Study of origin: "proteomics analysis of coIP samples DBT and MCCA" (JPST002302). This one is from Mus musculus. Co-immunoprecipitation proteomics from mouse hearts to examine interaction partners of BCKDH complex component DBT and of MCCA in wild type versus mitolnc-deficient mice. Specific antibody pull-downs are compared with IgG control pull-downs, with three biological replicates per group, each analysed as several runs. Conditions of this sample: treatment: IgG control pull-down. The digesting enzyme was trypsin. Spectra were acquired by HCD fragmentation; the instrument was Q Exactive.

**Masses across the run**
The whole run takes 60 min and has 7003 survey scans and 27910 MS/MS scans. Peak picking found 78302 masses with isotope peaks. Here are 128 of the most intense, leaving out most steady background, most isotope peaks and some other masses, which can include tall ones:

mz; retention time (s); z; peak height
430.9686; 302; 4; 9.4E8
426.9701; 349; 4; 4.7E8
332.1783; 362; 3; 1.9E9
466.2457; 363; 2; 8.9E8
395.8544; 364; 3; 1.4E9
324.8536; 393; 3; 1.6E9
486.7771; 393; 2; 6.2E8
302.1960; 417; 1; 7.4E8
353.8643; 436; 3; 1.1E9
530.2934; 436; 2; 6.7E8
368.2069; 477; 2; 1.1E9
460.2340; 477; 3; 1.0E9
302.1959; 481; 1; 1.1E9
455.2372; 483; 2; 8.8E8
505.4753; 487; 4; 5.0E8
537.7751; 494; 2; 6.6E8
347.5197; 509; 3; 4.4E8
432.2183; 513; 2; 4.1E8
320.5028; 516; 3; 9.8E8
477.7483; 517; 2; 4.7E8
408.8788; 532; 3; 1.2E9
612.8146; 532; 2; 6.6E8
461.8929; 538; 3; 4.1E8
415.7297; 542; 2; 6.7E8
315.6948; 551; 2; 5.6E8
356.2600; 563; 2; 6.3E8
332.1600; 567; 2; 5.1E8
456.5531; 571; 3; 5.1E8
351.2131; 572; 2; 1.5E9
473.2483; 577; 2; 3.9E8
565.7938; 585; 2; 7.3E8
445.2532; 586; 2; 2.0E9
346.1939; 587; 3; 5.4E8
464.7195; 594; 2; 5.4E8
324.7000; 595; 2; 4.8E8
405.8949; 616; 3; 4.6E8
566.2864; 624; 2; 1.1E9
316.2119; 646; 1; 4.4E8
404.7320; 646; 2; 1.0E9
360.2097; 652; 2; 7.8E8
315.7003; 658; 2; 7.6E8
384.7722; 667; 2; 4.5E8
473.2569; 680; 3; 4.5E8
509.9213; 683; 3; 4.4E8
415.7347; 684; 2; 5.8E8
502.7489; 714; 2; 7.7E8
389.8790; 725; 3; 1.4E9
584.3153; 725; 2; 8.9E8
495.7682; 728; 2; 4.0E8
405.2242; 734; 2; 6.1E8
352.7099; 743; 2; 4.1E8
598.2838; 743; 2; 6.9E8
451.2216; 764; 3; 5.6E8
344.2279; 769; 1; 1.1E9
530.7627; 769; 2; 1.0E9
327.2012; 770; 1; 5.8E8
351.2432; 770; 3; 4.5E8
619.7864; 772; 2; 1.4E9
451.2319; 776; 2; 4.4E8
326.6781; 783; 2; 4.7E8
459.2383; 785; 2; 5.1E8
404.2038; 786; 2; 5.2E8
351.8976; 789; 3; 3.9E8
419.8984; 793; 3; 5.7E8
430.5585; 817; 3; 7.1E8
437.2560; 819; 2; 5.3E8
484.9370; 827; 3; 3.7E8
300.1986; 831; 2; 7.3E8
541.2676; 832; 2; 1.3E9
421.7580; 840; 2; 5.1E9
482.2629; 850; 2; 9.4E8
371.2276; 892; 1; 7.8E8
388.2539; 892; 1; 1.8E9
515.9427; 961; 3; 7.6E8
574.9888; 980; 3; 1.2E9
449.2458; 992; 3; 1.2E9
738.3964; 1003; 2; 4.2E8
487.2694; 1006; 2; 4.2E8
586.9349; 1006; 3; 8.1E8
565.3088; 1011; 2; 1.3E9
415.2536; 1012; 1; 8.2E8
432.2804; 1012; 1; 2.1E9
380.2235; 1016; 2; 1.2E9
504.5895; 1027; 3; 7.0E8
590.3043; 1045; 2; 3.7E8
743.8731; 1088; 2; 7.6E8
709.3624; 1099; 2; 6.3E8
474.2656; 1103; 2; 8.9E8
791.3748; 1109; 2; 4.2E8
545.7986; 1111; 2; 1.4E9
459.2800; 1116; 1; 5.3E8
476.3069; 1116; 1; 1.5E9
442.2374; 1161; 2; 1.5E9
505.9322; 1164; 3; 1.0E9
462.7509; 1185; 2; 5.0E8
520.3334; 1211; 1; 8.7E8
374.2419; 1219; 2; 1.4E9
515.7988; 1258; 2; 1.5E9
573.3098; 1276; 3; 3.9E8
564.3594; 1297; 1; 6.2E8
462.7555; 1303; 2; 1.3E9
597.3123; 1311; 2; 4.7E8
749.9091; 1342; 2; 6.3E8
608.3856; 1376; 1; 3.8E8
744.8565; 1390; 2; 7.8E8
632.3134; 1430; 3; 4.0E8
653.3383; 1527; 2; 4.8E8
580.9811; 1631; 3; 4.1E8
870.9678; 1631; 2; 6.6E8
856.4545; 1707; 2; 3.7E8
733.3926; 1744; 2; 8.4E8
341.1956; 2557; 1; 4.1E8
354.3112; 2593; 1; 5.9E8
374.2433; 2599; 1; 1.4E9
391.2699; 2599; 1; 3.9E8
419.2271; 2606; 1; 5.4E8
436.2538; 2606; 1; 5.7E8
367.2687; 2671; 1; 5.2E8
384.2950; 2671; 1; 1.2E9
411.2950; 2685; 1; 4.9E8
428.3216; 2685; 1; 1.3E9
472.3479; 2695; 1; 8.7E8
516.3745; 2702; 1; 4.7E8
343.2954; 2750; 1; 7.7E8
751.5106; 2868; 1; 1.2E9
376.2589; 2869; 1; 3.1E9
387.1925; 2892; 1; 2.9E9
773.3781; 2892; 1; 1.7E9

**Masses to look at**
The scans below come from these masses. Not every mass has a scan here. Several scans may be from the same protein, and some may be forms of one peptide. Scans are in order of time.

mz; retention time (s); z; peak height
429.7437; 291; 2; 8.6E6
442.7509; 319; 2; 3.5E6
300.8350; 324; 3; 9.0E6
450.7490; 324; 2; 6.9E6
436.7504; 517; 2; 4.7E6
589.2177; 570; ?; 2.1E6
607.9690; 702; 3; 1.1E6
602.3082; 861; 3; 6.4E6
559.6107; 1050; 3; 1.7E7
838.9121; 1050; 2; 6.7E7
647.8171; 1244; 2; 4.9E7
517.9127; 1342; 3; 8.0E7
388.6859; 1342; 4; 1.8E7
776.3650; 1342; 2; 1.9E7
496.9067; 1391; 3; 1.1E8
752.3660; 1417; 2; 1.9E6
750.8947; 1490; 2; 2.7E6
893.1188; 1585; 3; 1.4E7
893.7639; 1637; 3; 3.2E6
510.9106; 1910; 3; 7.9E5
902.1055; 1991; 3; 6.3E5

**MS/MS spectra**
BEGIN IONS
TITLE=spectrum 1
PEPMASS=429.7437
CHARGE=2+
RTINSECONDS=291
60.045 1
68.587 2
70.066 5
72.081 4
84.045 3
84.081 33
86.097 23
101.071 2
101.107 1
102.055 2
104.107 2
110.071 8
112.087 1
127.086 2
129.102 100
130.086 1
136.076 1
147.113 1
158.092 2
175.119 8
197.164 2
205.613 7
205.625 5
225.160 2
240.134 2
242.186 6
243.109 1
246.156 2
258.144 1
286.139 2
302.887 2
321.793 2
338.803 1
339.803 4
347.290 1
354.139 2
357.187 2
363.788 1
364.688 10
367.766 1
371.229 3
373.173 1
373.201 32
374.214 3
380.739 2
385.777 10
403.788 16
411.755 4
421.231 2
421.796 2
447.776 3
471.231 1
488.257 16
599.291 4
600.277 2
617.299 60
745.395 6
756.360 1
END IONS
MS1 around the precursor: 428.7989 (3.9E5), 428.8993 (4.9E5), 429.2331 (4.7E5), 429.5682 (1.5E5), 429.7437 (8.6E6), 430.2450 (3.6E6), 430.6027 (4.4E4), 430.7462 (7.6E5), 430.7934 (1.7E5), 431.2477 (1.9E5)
Leading candidate: LKENQAR
Posterior probability: 99%
Peak annotations:
ion	m/z
E-H2O immonium	84.045
K-NH3 immonium	84.081
L/I immonium	86.097
Q immonium	101.071
K immonium	101.107
E immonium	102.055
R-NH3 immonium	112.087
y1-NH3	158.092
y1	175.119
b2-NH3	225.160
int KE-H2O	240.134
b2	242.186
int NQ	243.109
y2	246.156
int KE	258.144
y3-NH3	357.187
y6-NH3++	364.688
b3	371.229
y6++	373.201
y3	374.214
precursor-NH3++	421.231
y4-NH3	471.231
y4	488.257
y5-H2O	599.291
y5-NH3	600.277
y5	617.299
y6	745.395

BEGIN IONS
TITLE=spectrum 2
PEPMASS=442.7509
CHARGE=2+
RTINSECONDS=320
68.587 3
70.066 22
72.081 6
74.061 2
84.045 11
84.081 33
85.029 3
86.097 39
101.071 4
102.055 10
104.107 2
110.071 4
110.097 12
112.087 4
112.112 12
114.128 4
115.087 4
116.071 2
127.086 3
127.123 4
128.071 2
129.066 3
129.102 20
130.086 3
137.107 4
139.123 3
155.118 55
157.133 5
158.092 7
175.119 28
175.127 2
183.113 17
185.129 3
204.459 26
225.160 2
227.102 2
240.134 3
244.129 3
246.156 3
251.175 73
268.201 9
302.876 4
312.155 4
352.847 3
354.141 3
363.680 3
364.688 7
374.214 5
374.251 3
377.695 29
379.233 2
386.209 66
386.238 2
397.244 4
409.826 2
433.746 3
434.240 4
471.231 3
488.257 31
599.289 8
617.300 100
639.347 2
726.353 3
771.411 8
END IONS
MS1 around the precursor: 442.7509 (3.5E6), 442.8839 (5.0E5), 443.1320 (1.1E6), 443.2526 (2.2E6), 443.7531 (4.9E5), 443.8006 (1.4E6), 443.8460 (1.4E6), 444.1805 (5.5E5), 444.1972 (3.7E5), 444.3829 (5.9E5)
Leading candidate: no confident match

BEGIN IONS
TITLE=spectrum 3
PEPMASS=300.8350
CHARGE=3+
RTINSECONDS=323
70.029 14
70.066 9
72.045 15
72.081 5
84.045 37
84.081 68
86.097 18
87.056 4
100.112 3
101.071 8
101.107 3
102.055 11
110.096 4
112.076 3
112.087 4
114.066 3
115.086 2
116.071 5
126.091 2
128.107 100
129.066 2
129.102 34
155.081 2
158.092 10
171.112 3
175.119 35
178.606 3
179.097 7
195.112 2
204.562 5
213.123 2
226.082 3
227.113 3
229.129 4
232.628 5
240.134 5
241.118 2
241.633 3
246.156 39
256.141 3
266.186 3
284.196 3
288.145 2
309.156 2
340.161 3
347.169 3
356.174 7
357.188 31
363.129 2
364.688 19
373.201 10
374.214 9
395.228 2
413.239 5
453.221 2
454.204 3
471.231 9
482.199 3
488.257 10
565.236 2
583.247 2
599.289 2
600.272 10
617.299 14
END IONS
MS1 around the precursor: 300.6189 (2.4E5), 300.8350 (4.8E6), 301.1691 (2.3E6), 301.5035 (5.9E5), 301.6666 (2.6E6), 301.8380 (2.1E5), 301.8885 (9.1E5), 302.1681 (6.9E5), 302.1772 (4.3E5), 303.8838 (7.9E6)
Relative to scan 1, this peptide measures about 42.01 Da heavier. Shared peaks include scan 1's y1, y2, y3, y4, y5 and y6++. Moved by the same mass: that scan's b2 to 284.196, b3 to 413.239.
Leading candidate: [Acetyl]-LKENQAR
Posterior probability: 98%
Peak annotations:
ion	m/z
E-H2O immonium	84.045
K-NH3 immonium	84.081
L/I immonium	86.097
N immonium	87.056
Q immonium	101.071
K immonium	101.107
E immonium	102.055
R-NH3 immonium	112.087
a1	128.107
y1-NH3	158.092
y1	175.119
y3-NH3++	179.097
y2-NH3	229.129
y2	246.156
b2-H2O	266.186
b2	284.196
y5++	309.156
y3-NH3	357.188
y6-NH3++	364.688
y6++	373.201
y3	374.214
b3-H2O	395.228
b3	413.239
y4-NH3	471.231
y4	488.257
y5-H2O	599.289
y5-NH3	600.272
y5	617.299

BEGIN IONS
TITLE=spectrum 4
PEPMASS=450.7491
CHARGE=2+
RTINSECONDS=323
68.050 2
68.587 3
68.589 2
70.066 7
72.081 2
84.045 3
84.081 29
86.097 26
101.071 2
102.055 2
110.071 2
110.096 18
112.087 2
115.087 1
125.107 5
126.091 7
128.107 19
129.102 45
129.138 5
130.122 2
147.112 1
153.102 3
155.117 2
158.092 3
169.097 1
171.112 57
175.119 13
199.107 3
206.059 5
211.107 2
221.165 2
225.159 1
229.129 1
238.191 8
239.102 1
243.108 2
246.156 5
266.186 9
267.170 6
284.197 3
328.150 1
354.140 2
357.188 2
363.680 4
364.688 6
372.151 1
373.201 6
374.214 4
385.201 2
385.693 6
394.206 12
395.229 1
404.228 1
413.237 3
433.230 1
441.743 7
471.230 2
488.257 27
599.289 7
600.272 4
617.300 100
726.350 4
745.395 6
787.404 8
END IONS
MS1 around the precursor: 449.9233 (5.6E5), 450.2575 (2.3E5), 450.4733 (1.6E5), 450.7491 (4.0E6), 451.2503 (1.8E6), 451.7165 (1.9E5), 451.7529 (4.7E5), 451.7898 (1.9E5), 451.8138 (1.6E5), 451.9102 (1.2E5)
The same neutral mass as scan 3, in a different charge state and at about the same time. The peaks in common include that scan's b2, b3, y1, y2, y3, y4, y5 and y6++.
Leading candidate: [Acetyl]-LKENQAR
Posterior probability: 60%
Runners-up: LK[Acetyl]ENQAR 35%
Peak annotations for the leading candidate:
ion	m/z
E-H2O immonium	84.045
K-NH3 immonium	84.081
L/I immonium	86.097
Q immonium	101.071
E immonium	102.055
R-NH3 immonium	112.087
a1	128.107
y1-NH3	158.092
y1	175.119
y2-NH3	229.129
int NQ	243.108
y2	246.156
b2-H2O	266.186
b2-NH3	267.170
b2	284.197
int ENQ-H2O	354.140
y3-NH3	357.188
y6-NH3++	364.688
int ENQ	372.151
y6++	373.201
y3	374.214
b3-H2O	395.229
b3	413.237
precursor-H2O++	441.743
y4-NH3	471.230
y4	488.257
y5-H2O	599.289
y5-NH3	600.272
y5	617.300
y6	745.395

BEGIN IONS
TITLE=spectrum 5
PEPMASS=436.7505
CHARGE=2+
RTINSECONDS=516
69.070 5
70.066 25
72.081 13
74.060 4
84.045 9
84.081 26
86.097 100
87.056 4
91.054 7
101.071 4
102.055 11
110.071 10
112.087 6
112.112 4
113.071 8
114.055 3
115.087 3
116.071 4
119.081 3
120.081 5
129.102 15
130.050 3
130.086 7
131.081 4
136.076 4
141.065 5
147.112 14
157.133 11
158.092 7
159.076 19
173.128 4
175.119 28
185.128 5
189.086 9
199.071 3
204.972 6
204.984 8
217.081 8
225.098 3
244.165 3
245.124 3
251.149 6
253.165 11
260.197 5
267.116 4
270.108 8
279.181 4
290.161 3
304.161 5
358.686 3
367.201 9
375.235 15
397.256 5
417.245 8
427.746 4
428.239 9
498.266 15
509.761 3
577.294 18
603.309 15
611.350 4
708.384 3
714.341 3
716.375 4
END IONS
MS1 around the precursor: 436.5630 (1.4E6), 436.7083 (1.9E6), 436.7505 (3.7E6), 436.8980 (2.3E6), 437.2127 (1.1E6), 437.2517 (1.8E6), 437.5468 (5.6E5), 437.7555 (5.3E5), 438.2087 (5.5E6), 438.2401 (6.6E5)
Leading candidate: [Delta:H(2)C(2)]-LRSDLSR
Posterior probability: 85%
Peak annotations:
ion	m/z
L/I immonium	86.097
R-NH3 immonium	112.087
a1	112.112
y1-NH3	158.092
y1	175.119
y2-NH3	245.124
b2-NH3	279.181
y6-NH3++	358.686
y6++	367.201
y3	375.235
precursor-H2O++	427.746
precursor-NH3++	428.239
b4	498.266
y5	577.294
b5	611.350

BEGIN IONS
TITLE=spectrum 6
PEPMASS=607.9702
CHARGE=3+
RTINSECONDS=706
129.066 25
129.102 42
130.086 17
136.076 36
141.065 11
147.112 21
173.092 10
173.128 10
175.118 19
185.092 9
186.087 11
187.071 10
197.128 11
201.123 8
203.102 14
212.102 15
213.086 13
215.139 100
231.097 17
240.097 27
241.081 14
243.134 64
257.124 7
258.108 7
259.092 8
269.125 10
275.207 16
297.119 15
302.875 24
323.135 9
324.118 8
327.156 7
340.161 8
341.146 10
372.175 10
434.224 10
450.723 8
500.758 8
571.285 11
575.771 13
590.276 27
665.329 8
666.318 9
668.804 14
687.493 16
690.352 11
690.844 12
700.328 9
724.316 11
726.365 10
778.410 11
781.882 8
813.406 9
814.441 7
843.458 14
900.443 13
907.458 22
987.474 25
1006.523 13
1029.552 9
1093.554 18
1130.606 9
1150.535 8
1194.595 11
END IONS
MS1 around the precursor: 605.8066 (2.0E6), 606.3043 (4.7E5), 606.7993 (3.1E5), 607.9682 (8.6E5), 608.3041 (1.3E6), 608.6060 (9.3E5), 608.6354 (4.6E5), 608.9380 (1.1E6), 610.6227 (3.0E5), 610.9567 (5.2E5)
Leading candidate: LEEAGGATSVQ[Deamidated]IEM[Oxidation]NKK
Posterior probability: 95%
Peak annotations:
ion	m/z
y1-H2O	129.102
y1-NH3	130.086
y1	147.112
int AGG	186.087
a2	215.139
int EAG-H2O	240.097
b2	243.134
int AGGA	257.124
int EAG	258.108
y2	275.207
b3	372.175
y5	665.329
y13++	690.352
y6	778.410
y7-CH4SO	843.458
y7	907.458
y8	1006.523
y9-CH4SO	1029.552
y9	1093.554
y10-CH4SO	1130.606
y10	1194.595

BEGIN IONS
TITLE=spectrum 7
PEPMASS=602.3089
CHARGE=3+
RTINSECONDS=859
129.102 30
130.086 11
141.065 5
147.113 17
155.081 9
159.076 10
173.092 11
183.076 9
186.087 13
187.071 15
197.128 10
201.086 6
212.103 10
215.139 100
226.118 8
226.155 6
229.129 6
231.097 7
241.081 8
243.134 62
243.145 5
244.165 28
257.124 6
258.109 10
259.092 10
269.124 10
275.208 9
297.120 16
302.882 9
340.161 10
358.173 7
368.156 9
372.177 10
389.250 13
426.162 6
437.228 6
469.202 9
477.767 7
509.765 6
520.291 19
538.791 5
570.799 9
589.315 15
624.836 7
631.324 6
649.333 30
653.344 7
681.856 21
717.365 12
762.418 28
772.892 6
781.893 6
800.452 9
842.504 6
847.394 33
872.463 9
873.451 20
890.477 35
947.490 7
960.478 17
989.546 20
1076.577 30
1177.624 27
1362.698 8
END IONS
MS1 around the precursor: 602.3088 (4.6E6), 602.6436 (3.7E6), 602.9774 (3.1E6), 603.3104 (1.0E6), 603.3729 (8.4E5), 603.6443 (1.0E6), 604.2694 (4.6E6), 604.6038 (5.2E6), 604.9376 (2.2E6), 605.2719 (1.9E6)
Relative to scan 6, this peptide measures about 16.98 Da lighter. Shared peaks include that scan's b2, b3, y1 and y2. Moved by the same mass, divided by the ion's charge: scan 6's y7 to 890.477, y8 to 989.546, y9 to 1076.577, y10 to 1177.624, y13++ to 681.856.
Leading candidate: LEEAGGATSVQIEMNKK
Posterior probability: 99%
Peak annotations:
ion	m/z
y1-H2O	129.102
y1-NH3	130.086
y1	147.113
int AT-H2O	155.081
int AT	173.092
int EA-H2O	183.076
int AGG	186.087
int EA	201.086
a2	215.139
int EE-CO	231.097
int EE-H2O	241.081
b2	243.134
int NK	243.145
int AGGA	257.124
int EAG	258.109
int EE	259.092
y2	275.208
b3	372.177
y3	389.250
y7-NH3++	437.228
y4	520.291
y9++	538.791
y10++	589.315
y11++	624.836
y5-H2O	631.324
y5	649.333
y12++	653.344
y13++	681.856
y6	762.418
y15-H2O++	772.892
y15++	781.893
y7-H2O	872.463
y7-NH3	873.451
y7	890.477
y8	989.546
y9	1076.577
y10	1177.624
y13	1362.698

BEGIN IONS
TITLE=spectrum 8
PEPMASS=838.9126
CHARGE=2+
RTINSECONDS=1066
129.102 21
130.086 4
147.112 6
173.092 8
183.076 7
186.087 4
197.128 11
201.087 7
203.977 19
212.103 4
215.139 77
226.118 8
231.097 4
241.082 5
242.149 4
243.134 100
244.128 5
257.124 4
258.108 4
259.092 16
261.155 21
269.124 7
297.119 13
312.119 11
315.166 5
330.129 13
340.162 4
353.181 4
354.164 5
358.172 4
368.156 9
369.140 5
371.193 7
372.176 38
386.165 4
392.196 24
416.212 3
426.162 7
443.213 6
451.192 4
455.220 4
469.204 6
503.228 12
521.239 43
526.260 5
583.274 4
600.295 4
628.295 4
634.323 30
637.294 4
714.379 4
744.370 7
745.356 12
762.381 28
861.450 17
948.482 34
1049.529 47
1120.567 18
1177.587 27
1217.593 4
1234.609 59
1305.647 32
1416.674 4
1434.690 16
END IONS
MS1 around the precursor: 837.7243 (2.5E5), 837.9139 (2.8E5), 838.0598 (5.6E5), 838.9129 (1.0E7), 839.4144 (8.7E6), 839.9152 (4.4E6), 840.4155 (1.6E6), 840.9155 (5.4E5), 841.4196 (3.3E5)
Against scan 7, this peptide measures about 128.09 Da lighter. The peaks in common include scan 7's b2, b3 and y1. Moved by the same mass: scan 7's y3 to 261.155 (y2 here), y4 to 392.196 (y3 here), y5 to 521.239 (y4 here), y6 to 634.323 (y5 here), y7 to 762.381 (y6 here).
Leading candidate: LEEAGGATSVQIEMNK
Posterior probability: 99%
Peak annotations:
ion	m/z
y1-H2O	129.102
y1-NH3	130.086
y1	147.112
int AT	173.092
int EA-H2O	183.076
int AGG	186.087
int EA	201.087
a2	215.139
int EE-CO	231.097
int EE-H2O	241.082
int QI	242.149
b2	243.134
y2-NH3	244.128
int AGGA	257.124
int EAG	258.108
int EE	259.092
y2	261.155
int EEA-H2O	312.119
int SVQ	315.166
int EEA	330.129
int QIE-H2O	353.181
b3-H2O	354.164
int QIE	371.193
b3	372.176
y3	392.196
int TSVQ	416.212
b4	443.213
y4-H2O	503.228
y4	521.239
a7	600.295
b7	628.295
y5	634.323
y6-H2O	744.370
y6-NH3	745.356
y6	762.381
y7	861.450
y8	948.482
y9	1049.529
y10	1120.567
y11	1177.587
y12-NH3	1217.593
y12	1234.609
y13	1305.647
b14	1416.674
y14	1434.690

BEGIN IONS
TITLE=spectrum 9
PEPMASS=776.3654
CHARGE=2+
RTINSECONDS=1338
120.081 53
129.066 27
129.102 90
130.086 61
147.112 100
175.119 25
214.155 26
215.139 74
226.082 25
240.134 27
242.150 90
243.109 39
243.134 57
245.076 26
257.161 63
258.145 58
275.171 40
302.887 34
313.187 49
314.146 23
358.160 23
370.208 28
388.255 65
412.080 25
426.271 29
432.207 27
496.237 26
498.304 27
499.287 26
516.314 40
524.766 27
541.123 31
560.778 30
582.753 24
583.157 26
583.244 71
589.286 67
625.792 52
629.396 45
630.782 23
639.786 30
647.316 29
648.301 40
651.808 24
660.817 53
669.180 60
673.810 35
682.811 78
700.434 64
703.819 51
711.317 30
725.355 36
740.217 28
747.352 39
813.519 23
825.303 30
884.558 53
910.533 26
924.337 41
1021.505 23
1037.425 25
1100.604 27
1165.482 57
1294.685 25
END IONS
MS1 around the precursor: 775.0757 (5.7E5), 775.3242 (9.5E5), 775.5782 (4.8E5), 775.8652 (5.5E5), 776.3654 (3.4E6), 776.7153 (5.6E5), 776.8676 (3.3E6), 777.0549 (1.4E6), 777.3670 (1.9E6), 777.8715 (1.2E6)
Leading candidate: IEDEQALALQLQK with an iron(III) ion in place of three protons (+52.911 Da) (unlocalised)
Posterior probability: 90%
Peak annotations:
ion	m/z
y1-H2O	129.102
y1-NH3	130.086
y1	147.112
a2	215.139
b2	243.134
y2-H2O	257.161
y2-NH3	258.145
y2	275.171
int QAL	313.187
b3	358.160
int QLQ	370.208
y3	388.255
int LALQ	426.271
y4-H2O	498.304
y4-NH3	499.287
y4	516.314
y5	629.396
y6	700.434
y7	813.519
y8	884.558

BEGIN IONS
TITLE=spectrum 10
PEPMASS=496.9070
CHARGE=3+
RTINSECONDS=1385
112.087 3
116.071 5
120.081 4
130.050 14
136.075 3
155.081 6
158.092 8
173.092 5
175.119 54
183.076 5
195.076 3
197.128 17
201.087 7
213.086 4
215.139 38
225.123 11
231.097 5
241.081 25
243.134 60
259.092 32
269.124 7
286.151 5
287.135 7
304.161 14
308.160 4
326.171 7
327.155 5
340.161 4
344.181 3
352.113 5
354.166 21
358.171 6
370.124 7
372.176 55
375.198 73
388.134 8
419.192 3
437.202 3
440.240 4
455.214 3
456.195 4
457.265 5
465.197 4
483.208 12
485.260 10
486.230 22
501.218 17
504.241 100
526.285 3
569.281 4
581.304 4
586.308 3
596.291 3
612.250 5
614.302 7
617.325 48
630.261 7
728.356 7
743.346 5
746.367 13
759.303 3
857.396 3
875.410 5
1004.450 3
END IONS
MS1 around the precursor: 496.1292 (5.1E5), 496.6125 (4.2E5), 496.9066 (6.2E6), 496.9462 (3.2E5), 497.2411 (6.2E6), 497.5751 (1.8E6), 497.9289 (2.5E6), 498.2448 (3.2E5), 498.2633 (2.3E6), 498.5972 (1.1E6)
Leading candidate: IEELEEEIEAER
Posterior probability: 50%
Runners-up: IEELEEELEAER 50%
Peak annotations for the leading candidate:
ion	m/z
R-NH3 immonium	112.087
y1-NH3	158.092
int EA-CO	173.092
y1	175.119
int EA-H2O	183.076
int EA	201.087
a2	215.139
b2-H2O	225.123
int EE-CO	231.097
int EE-H2O	241.081
b2	243.134
int EE	259.092
y2-H2O	286.151
y2-NH3	287.135
y2	304.161
a3	344.181
b3-H2O	354.166
y3-NH3	358.171
int EEE-H2O	370.124
b3	372.176
y3	375.198
int EEE	388.134
a4	457.265
b4	485.260
y4-H2O	486.230
int EELE	501.218
y4	504.241
a5	586.308
b5-H2O	596.291
b5	614.302
y5	617.325
y6-H2O	728.356
b6	743.346
y6	746.367
y7-H2O	857.396
y7	875.410
y8	1004.450

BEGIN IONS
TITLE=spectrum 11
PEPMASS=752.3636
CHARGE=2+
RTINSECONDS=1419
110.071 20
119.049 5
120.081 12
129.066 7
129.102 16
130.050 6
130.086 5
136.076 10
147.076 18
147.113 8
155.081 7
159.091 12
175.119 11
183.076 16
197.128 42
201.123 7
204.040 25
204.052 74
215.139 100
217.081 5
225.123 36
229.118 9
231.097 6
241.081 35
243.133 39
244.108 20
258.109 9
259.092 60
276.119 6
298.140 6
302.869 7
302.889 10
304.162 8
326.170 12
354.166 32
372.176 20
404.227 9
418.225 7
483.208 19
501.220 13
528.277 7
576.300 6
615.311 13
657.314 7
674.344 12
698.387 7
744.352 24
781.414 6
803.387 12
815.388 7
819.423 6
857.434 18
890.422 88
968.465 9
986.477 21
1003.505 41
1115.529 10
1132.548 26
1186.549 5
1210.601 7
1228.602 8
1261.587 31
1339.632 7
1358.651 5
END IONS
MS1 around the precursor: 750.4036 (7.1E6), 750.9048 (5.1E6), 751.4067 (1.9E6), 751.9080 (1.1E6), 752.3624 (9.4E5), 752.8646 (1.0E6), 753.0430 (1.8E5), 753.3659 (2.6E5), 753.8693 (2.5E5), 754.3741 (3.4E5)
Leading candidate: ELEELSERLEEAG
Posterior probability: 50%
Runners-up: ELEEISERLEEAG 50%
Peak annotations for the leading candidate:
ion	m/z
y2-H2O	129.066
y2	147.076
int LS	201.123
a2	215.139
int SE	217.081
b2-H2O	225.123
int EE-CO	231.097
int EE-H2O	241.081
b2	243.133
y3-H2O	258.109
int EE	259.092
y3	276.119
b3-H2O	354.166
b3	372.176
b4-H2O	483.208
b4	501.220
int ERLE	528.277
y6-NH3	657.314
y6	674.344
y7	803.387
y8	890.422
b8-H2O	968.465
b8	986.477
y9	1003.505
y10-NH3	1115.529
y10	1132.548
b10-H2O	1210.601
b10	1228.602
y11	1261.587
b11-H2O	1339.632

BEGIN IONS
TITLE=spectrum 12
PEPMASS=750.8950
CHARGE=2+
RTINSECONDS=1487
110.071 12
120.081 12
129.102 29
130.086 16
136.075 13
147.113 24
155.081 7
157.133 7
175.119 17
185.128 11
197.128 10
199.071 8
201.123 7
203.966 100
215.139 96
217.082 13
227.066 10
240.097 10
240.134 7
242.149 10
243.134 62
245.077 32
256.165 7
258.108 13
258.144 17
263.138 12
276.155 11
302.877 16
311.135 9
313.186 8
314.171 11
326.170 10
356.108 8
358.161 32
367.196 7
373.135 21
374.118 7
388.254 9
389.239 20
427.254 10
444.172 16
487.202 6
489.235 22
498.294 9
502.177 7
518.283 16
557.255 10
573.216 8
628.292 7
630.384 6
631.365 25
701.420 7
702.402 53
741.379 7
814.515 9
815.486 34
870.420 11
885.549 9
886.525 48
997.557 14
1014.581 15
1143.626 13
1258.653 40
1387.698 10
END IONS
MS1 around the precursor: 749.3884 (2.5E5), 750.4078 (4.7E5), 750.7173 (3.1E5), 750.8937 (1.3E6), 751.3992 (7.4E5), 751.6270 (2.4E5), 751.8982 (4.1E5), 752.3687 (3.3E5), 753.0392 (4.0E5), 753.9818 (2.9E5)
Against scan 9, the neutral mass is about 50.94 Da lighter. The peaks in common include that scan's b2, b3 and y1.
Leading candidate: IEDEQALALQ[Deamidated]LQ[Deamidated]K
Posterior probability: 99%
Peak annotations:
ion	m/z
y1-H2O	129.102
y1-NH3	130.086
y1	147.113
int AL-CO	157.133
int AL	185.128
a2	215.139
int ED-CO	217.082
int ED-H2O	227.066
int EQ-H2O	240.097
b2	243.134
int ED	245.077
int ALA	256.165
int EQ	258.108
y2-H2O	258.144
y2	276.155
int QAL	313.186
int ALQ[Deamidated]	314.171
int EDE-H2O	356.108
b3	358.161
int DEQ	373.135
int EDE	374.118
y3	389.239
int LALQ[Deamidated]	427.254
int DEQA	444.172
b4	487.202
int EDEQ	502.177
y4	518.283
y5	631.365
y6	702.402
y7	815.486
b8	870.420
y8	886.525
y9-NH3	997.557
y9	1014.581
y10	1143.626
y11	1258.653
y12	1387.698

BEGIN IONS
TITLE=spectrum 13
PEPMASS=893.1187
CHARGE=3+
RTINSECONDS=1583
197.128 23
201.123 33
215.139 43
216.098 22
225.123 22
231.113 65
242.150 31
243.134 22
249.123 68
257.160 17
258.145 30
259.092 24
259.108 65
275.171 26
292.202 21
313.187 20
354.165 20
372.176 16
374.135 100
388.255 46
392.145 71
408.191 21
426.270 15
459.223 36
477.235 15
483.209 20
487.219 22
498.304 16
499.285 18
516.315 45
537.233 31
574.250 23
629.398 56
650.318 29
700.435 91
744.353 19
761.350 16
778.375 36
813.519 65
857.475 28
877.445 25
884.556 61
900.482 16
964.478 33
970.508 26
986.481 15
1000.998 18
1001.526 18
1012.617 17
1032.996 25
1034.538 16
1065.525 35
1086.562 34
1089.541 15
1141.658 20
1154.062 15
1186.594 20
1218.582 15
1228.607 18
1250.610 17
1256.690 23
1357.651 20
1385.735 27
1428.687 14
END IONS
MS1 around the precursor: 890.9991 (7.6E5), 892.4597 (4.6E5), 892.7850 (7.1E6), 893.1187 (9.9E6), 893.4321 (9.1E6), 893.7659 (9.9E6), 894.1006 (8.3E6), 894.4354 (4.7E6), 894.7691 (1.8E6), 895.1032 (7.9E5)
Leading candidate: EFDISQQN[Deamidated]SKIEDEQALALQLQK at M+1
Posterior probability: 75%
Runners-up: EFDISQ[Deamidated]QNSKIEDEQALALQLQK at M+1 15%
Peak annotations for the leading candidate:
ion	m/z
int IS	201.123
int IE-CO	215.139
int SQ	216.098
int IE-H2O	225.123
int LQ	242.150
int IE	243.134
a2	249.123
y2-H2O	257.160
y2-NH3	258.145
b2-H2O	259.108
y2	275.171
int QAL	313.187
b3-H2O	374.135
y3	388.255
b3	392.145
int LALQ	426.270
int QN[Deamidated]SK	459.223
b4-H2O	487.219
y4-H2O	498.304
y4-NH3	499.285
y4	516.315
b5-H2O	574.250
y5	629.398
y6	700.435
y7	813.519
y15++	857.475
y8	884.556
y17-NH3++	970.508
y9	1012.617
y18-NH3++	1034.538
y19++	1086.562
y10	1141.658
y11	1256.690
y12	1385.735

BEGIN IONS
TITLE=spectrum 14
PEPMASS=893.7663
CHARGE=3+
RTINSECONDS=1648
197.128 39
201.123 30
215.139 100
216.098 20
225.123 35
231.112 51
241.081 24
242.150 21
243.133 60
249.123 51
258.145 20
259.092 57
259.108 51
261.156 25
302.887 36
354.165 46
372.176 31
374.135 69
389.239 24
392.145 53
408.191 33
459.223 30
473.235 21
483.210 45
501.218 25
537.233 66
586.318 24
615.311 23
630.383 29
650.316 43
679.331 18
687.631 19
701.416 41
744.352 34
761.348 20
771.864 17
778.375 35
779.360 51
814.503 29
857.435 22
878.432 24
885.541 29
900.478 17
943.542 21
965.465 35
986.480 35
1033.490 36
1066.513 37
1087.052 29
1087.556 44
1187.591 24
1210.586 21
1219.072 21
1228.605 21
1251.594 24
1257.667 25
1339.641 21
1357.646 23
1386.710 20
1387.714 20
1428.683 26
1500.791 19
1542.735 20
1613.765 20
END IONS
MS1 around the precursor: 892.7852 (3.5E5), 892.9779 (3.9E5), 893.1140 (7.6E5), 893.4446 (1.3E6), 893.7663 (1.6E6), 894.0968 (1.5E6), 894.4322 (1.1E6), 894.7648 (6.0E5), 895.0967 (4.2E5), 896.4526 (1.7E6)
Leading candidate: ELEEISERLEEAGGATSVQ[Deamidated]IEM[Oxidation]NK
Posterior probability: 90%
Peak annotations:
ion	m/z
int IS	201.123
a2	215.139
b2-H2O	225.123
int EE-H2O	241.081
b2	243.133
int EE	259.092
y2	261.156
b3-H2O	354.165
b3	372.176
y3	408.191
y4-CH4SO	473.235
b4-H2O	483.210
b4	501.218
y4	537.233
y5-CH4SO	586.318
y5	650.316
b11++	679.331
y6-H2O	761.348
b14++	771.864
y6	779.360
y7	878.432
y8	965.465
b8	986.480
y19++	1033.490
y9	1066.513
y12-CH4SO	1187.591
b10-H2O	1210.586
y22++	1219.072
b10	1228.605
y12	1251.594
b11-H2O	1339.641
b11	1357.646
b12	1428.683
b14	1542.735
b15	1613.765

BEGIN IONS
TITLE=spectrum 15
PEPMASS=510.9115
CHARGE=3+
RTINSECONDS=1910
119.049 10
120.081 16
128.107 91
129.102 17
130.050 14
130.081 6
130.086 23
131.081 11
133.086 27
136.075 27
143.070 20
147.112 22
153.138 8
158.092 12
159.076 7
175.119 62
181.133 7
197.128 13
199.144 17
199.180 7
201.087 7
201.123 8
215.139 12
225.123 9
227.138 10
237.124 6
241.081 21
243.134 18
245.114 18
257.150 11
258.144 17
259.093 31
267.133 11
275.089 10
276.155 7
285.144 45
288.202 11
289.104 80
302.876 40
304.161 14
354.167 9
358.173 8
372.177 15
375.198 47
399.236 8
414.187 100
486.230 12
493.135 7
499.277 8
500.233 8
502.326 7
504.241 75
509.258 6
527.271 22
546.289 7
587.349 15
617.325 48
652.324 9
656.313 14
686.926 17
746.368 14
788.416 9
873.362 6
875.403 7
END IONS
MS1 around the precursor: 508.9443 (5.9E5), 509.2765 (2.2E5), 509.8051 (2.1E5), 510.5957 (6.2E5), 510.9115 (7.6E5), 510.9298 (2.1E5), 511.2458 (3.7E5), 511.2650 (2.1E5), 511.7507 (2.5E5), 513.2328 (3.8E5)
Leading candidate: [Acetyl]-IEELEEEIEAER
Posterior probability: 40%
Runners-up: [Acetyl]-IEELEEELEAER 40%
Peak annotations for the leading candidate:
ion	m/z
a1	128.107
y1-NH3	158.092
y1	175.119
int EA	201.087
int EL-CO	215.139
int EL-H2O	225.123
int EE-H2O	241.081
int EL	243.134
a2	257.150
int EE	259.093
b2-H2O	267.133
b2	285.144
y2	304.161
int EEL-H2O	354.167
y3-NH3	358.173
int EEL	372.177
y3	375.198
b3	414.187
y4-H2O	486.230
a4	499.277
y4	504.241
b4-H2O	509.258
b4	527.271
y5	617.325
b5	656.313
y6	746.368
y7	875.403

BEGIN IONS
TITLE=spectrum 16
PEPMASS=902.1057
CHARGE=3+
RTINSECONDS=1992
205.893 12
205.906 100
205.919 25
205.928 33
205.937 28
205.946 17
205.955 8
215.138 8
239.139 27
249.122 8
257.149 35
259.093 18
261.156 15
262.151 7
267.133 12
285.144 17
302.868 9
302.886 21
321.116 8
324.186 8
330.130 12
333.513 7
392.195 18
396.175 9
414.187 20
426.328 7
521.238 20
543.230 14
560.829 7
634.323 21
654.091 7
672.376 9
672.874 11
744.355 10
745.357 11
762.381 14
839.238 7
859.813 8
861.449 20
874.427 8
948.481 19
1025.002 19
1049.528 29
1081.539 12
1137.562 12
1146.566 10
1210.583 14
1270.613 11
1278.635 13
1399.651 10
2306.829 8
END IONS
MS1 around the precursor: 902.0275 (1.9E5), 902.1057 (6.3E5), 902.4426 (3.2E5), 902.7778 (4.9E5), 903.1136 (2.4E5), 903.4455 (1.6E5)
Relative to scan 8, the neutral mass is about 1027.48 Da heavier. The peaks in common include that scan's y2, y3, y4, y5, y6, y7, y8 and y9. Moved by the same mass: scan 8's b2 to 1270.613 (b10 here), b3 to 1399.651 (b11 here).
Leading candidate: [Acetyl]-ELEEISERLEEAGGATSVQIEMNK
Posterior probability: 85%
Peak annotations:
ion	m/z
a2	257.149
int EE	259.093
y2	261.156
b2-H2O	267.133
b2	285.144
int EEA	330.130
y3	392.195
b3-H2O	396.175
b3	414.187
y4	521.238
b4	543.230
y5	634.323
y6-NH3	745.357
y6	762.381
y7	861.449
y8	948.481
y19++	1025.002
y9	1049.528
y20++	1081.539
y22++	1210.583
b10	1270.613
b11	1399.651

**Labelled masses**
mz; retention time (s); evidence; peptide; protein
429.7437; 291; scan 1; LKENQAR; Myh6
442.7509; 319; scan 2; unlabelled; -
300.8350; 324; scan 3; [Acetyl]-LKENQAR; Myh6
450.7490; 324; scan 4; [Acetyl]-LKENQAR (site uncertain); Myh6
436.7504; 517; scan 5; [Delta:H(2)C(2)]-LRSDLSR; Myh6 (or a close relative)
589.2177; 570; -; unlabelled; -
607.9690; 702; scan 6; LEEAGGATSVQ[Deamidated]IEM[Oxidation]NKK; Myh6 (or a close relative)
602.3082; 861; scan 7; LEEAGGATSVQIEMNKK; Myh6 (or a close relative)
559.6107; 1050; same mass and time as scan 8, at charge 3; LEEAGGATSVQIEMNK; Myh6 (or a close relative)
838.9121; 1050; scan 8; LEEAGGATSVQIEMNK; Myh6 (or a close relative)
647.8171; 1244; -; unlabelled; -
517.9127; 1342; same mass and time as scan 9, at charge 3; IEDEQALALQLQK + an iron(III) ion in place of three protons (+52.911 Da) (site open); Myh6
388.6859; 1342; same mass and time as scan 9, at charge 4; IEDEQALALQLQK with an iron(III) ion in place of three protons (+52.911 Da); the site is not settled; Myh6
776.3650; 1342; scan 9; IEDEQALALQLQK with an iron(III) ion in place of three protons (+52.911 Da); the site is not settled; Myh6
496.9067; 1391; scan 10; IEELEEEIEAER (I or L uncertain); Myh6 (or a close relative)
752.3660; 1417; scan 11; ELEELSERLEEAG (I or L uncertain); Myh6 (or a close relative)
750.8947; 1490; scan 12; IEDEQALALQ[Deamidated]LQ[Deamidated]K; Myh6
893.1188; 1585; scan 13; EFDISQQN[Deamidated]SKIEDEQALALQLQK at M+1 (uncertain); Myh6
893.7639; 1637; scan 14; ELEEISERLEEAGGATSVQ[Deamidated]IEM[Oxidation]NK; Myh6 (or a close relative)
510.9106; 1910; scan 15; [Acetyl]-IEELEEEIEAER (I or L uncertain); Myh6 (or a close relative)
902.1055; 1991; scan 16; [Acetyl]-ELEEISERLEEAGGATSVQIEMNK; Myh6 (or a close relative)

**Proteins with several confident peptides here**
- Scans 1, 3, 4, 5, 6, 7, 8, 9, 10, 11, 12, 13, 14, 15 and 16: 9 peptides of Myosin-6 (Myh6, Q02566). These scans cover residues 1086-1108, 1110-1128 and 1137-1168 of its 1938 residues. 6 of the peptides could also come from a close relative.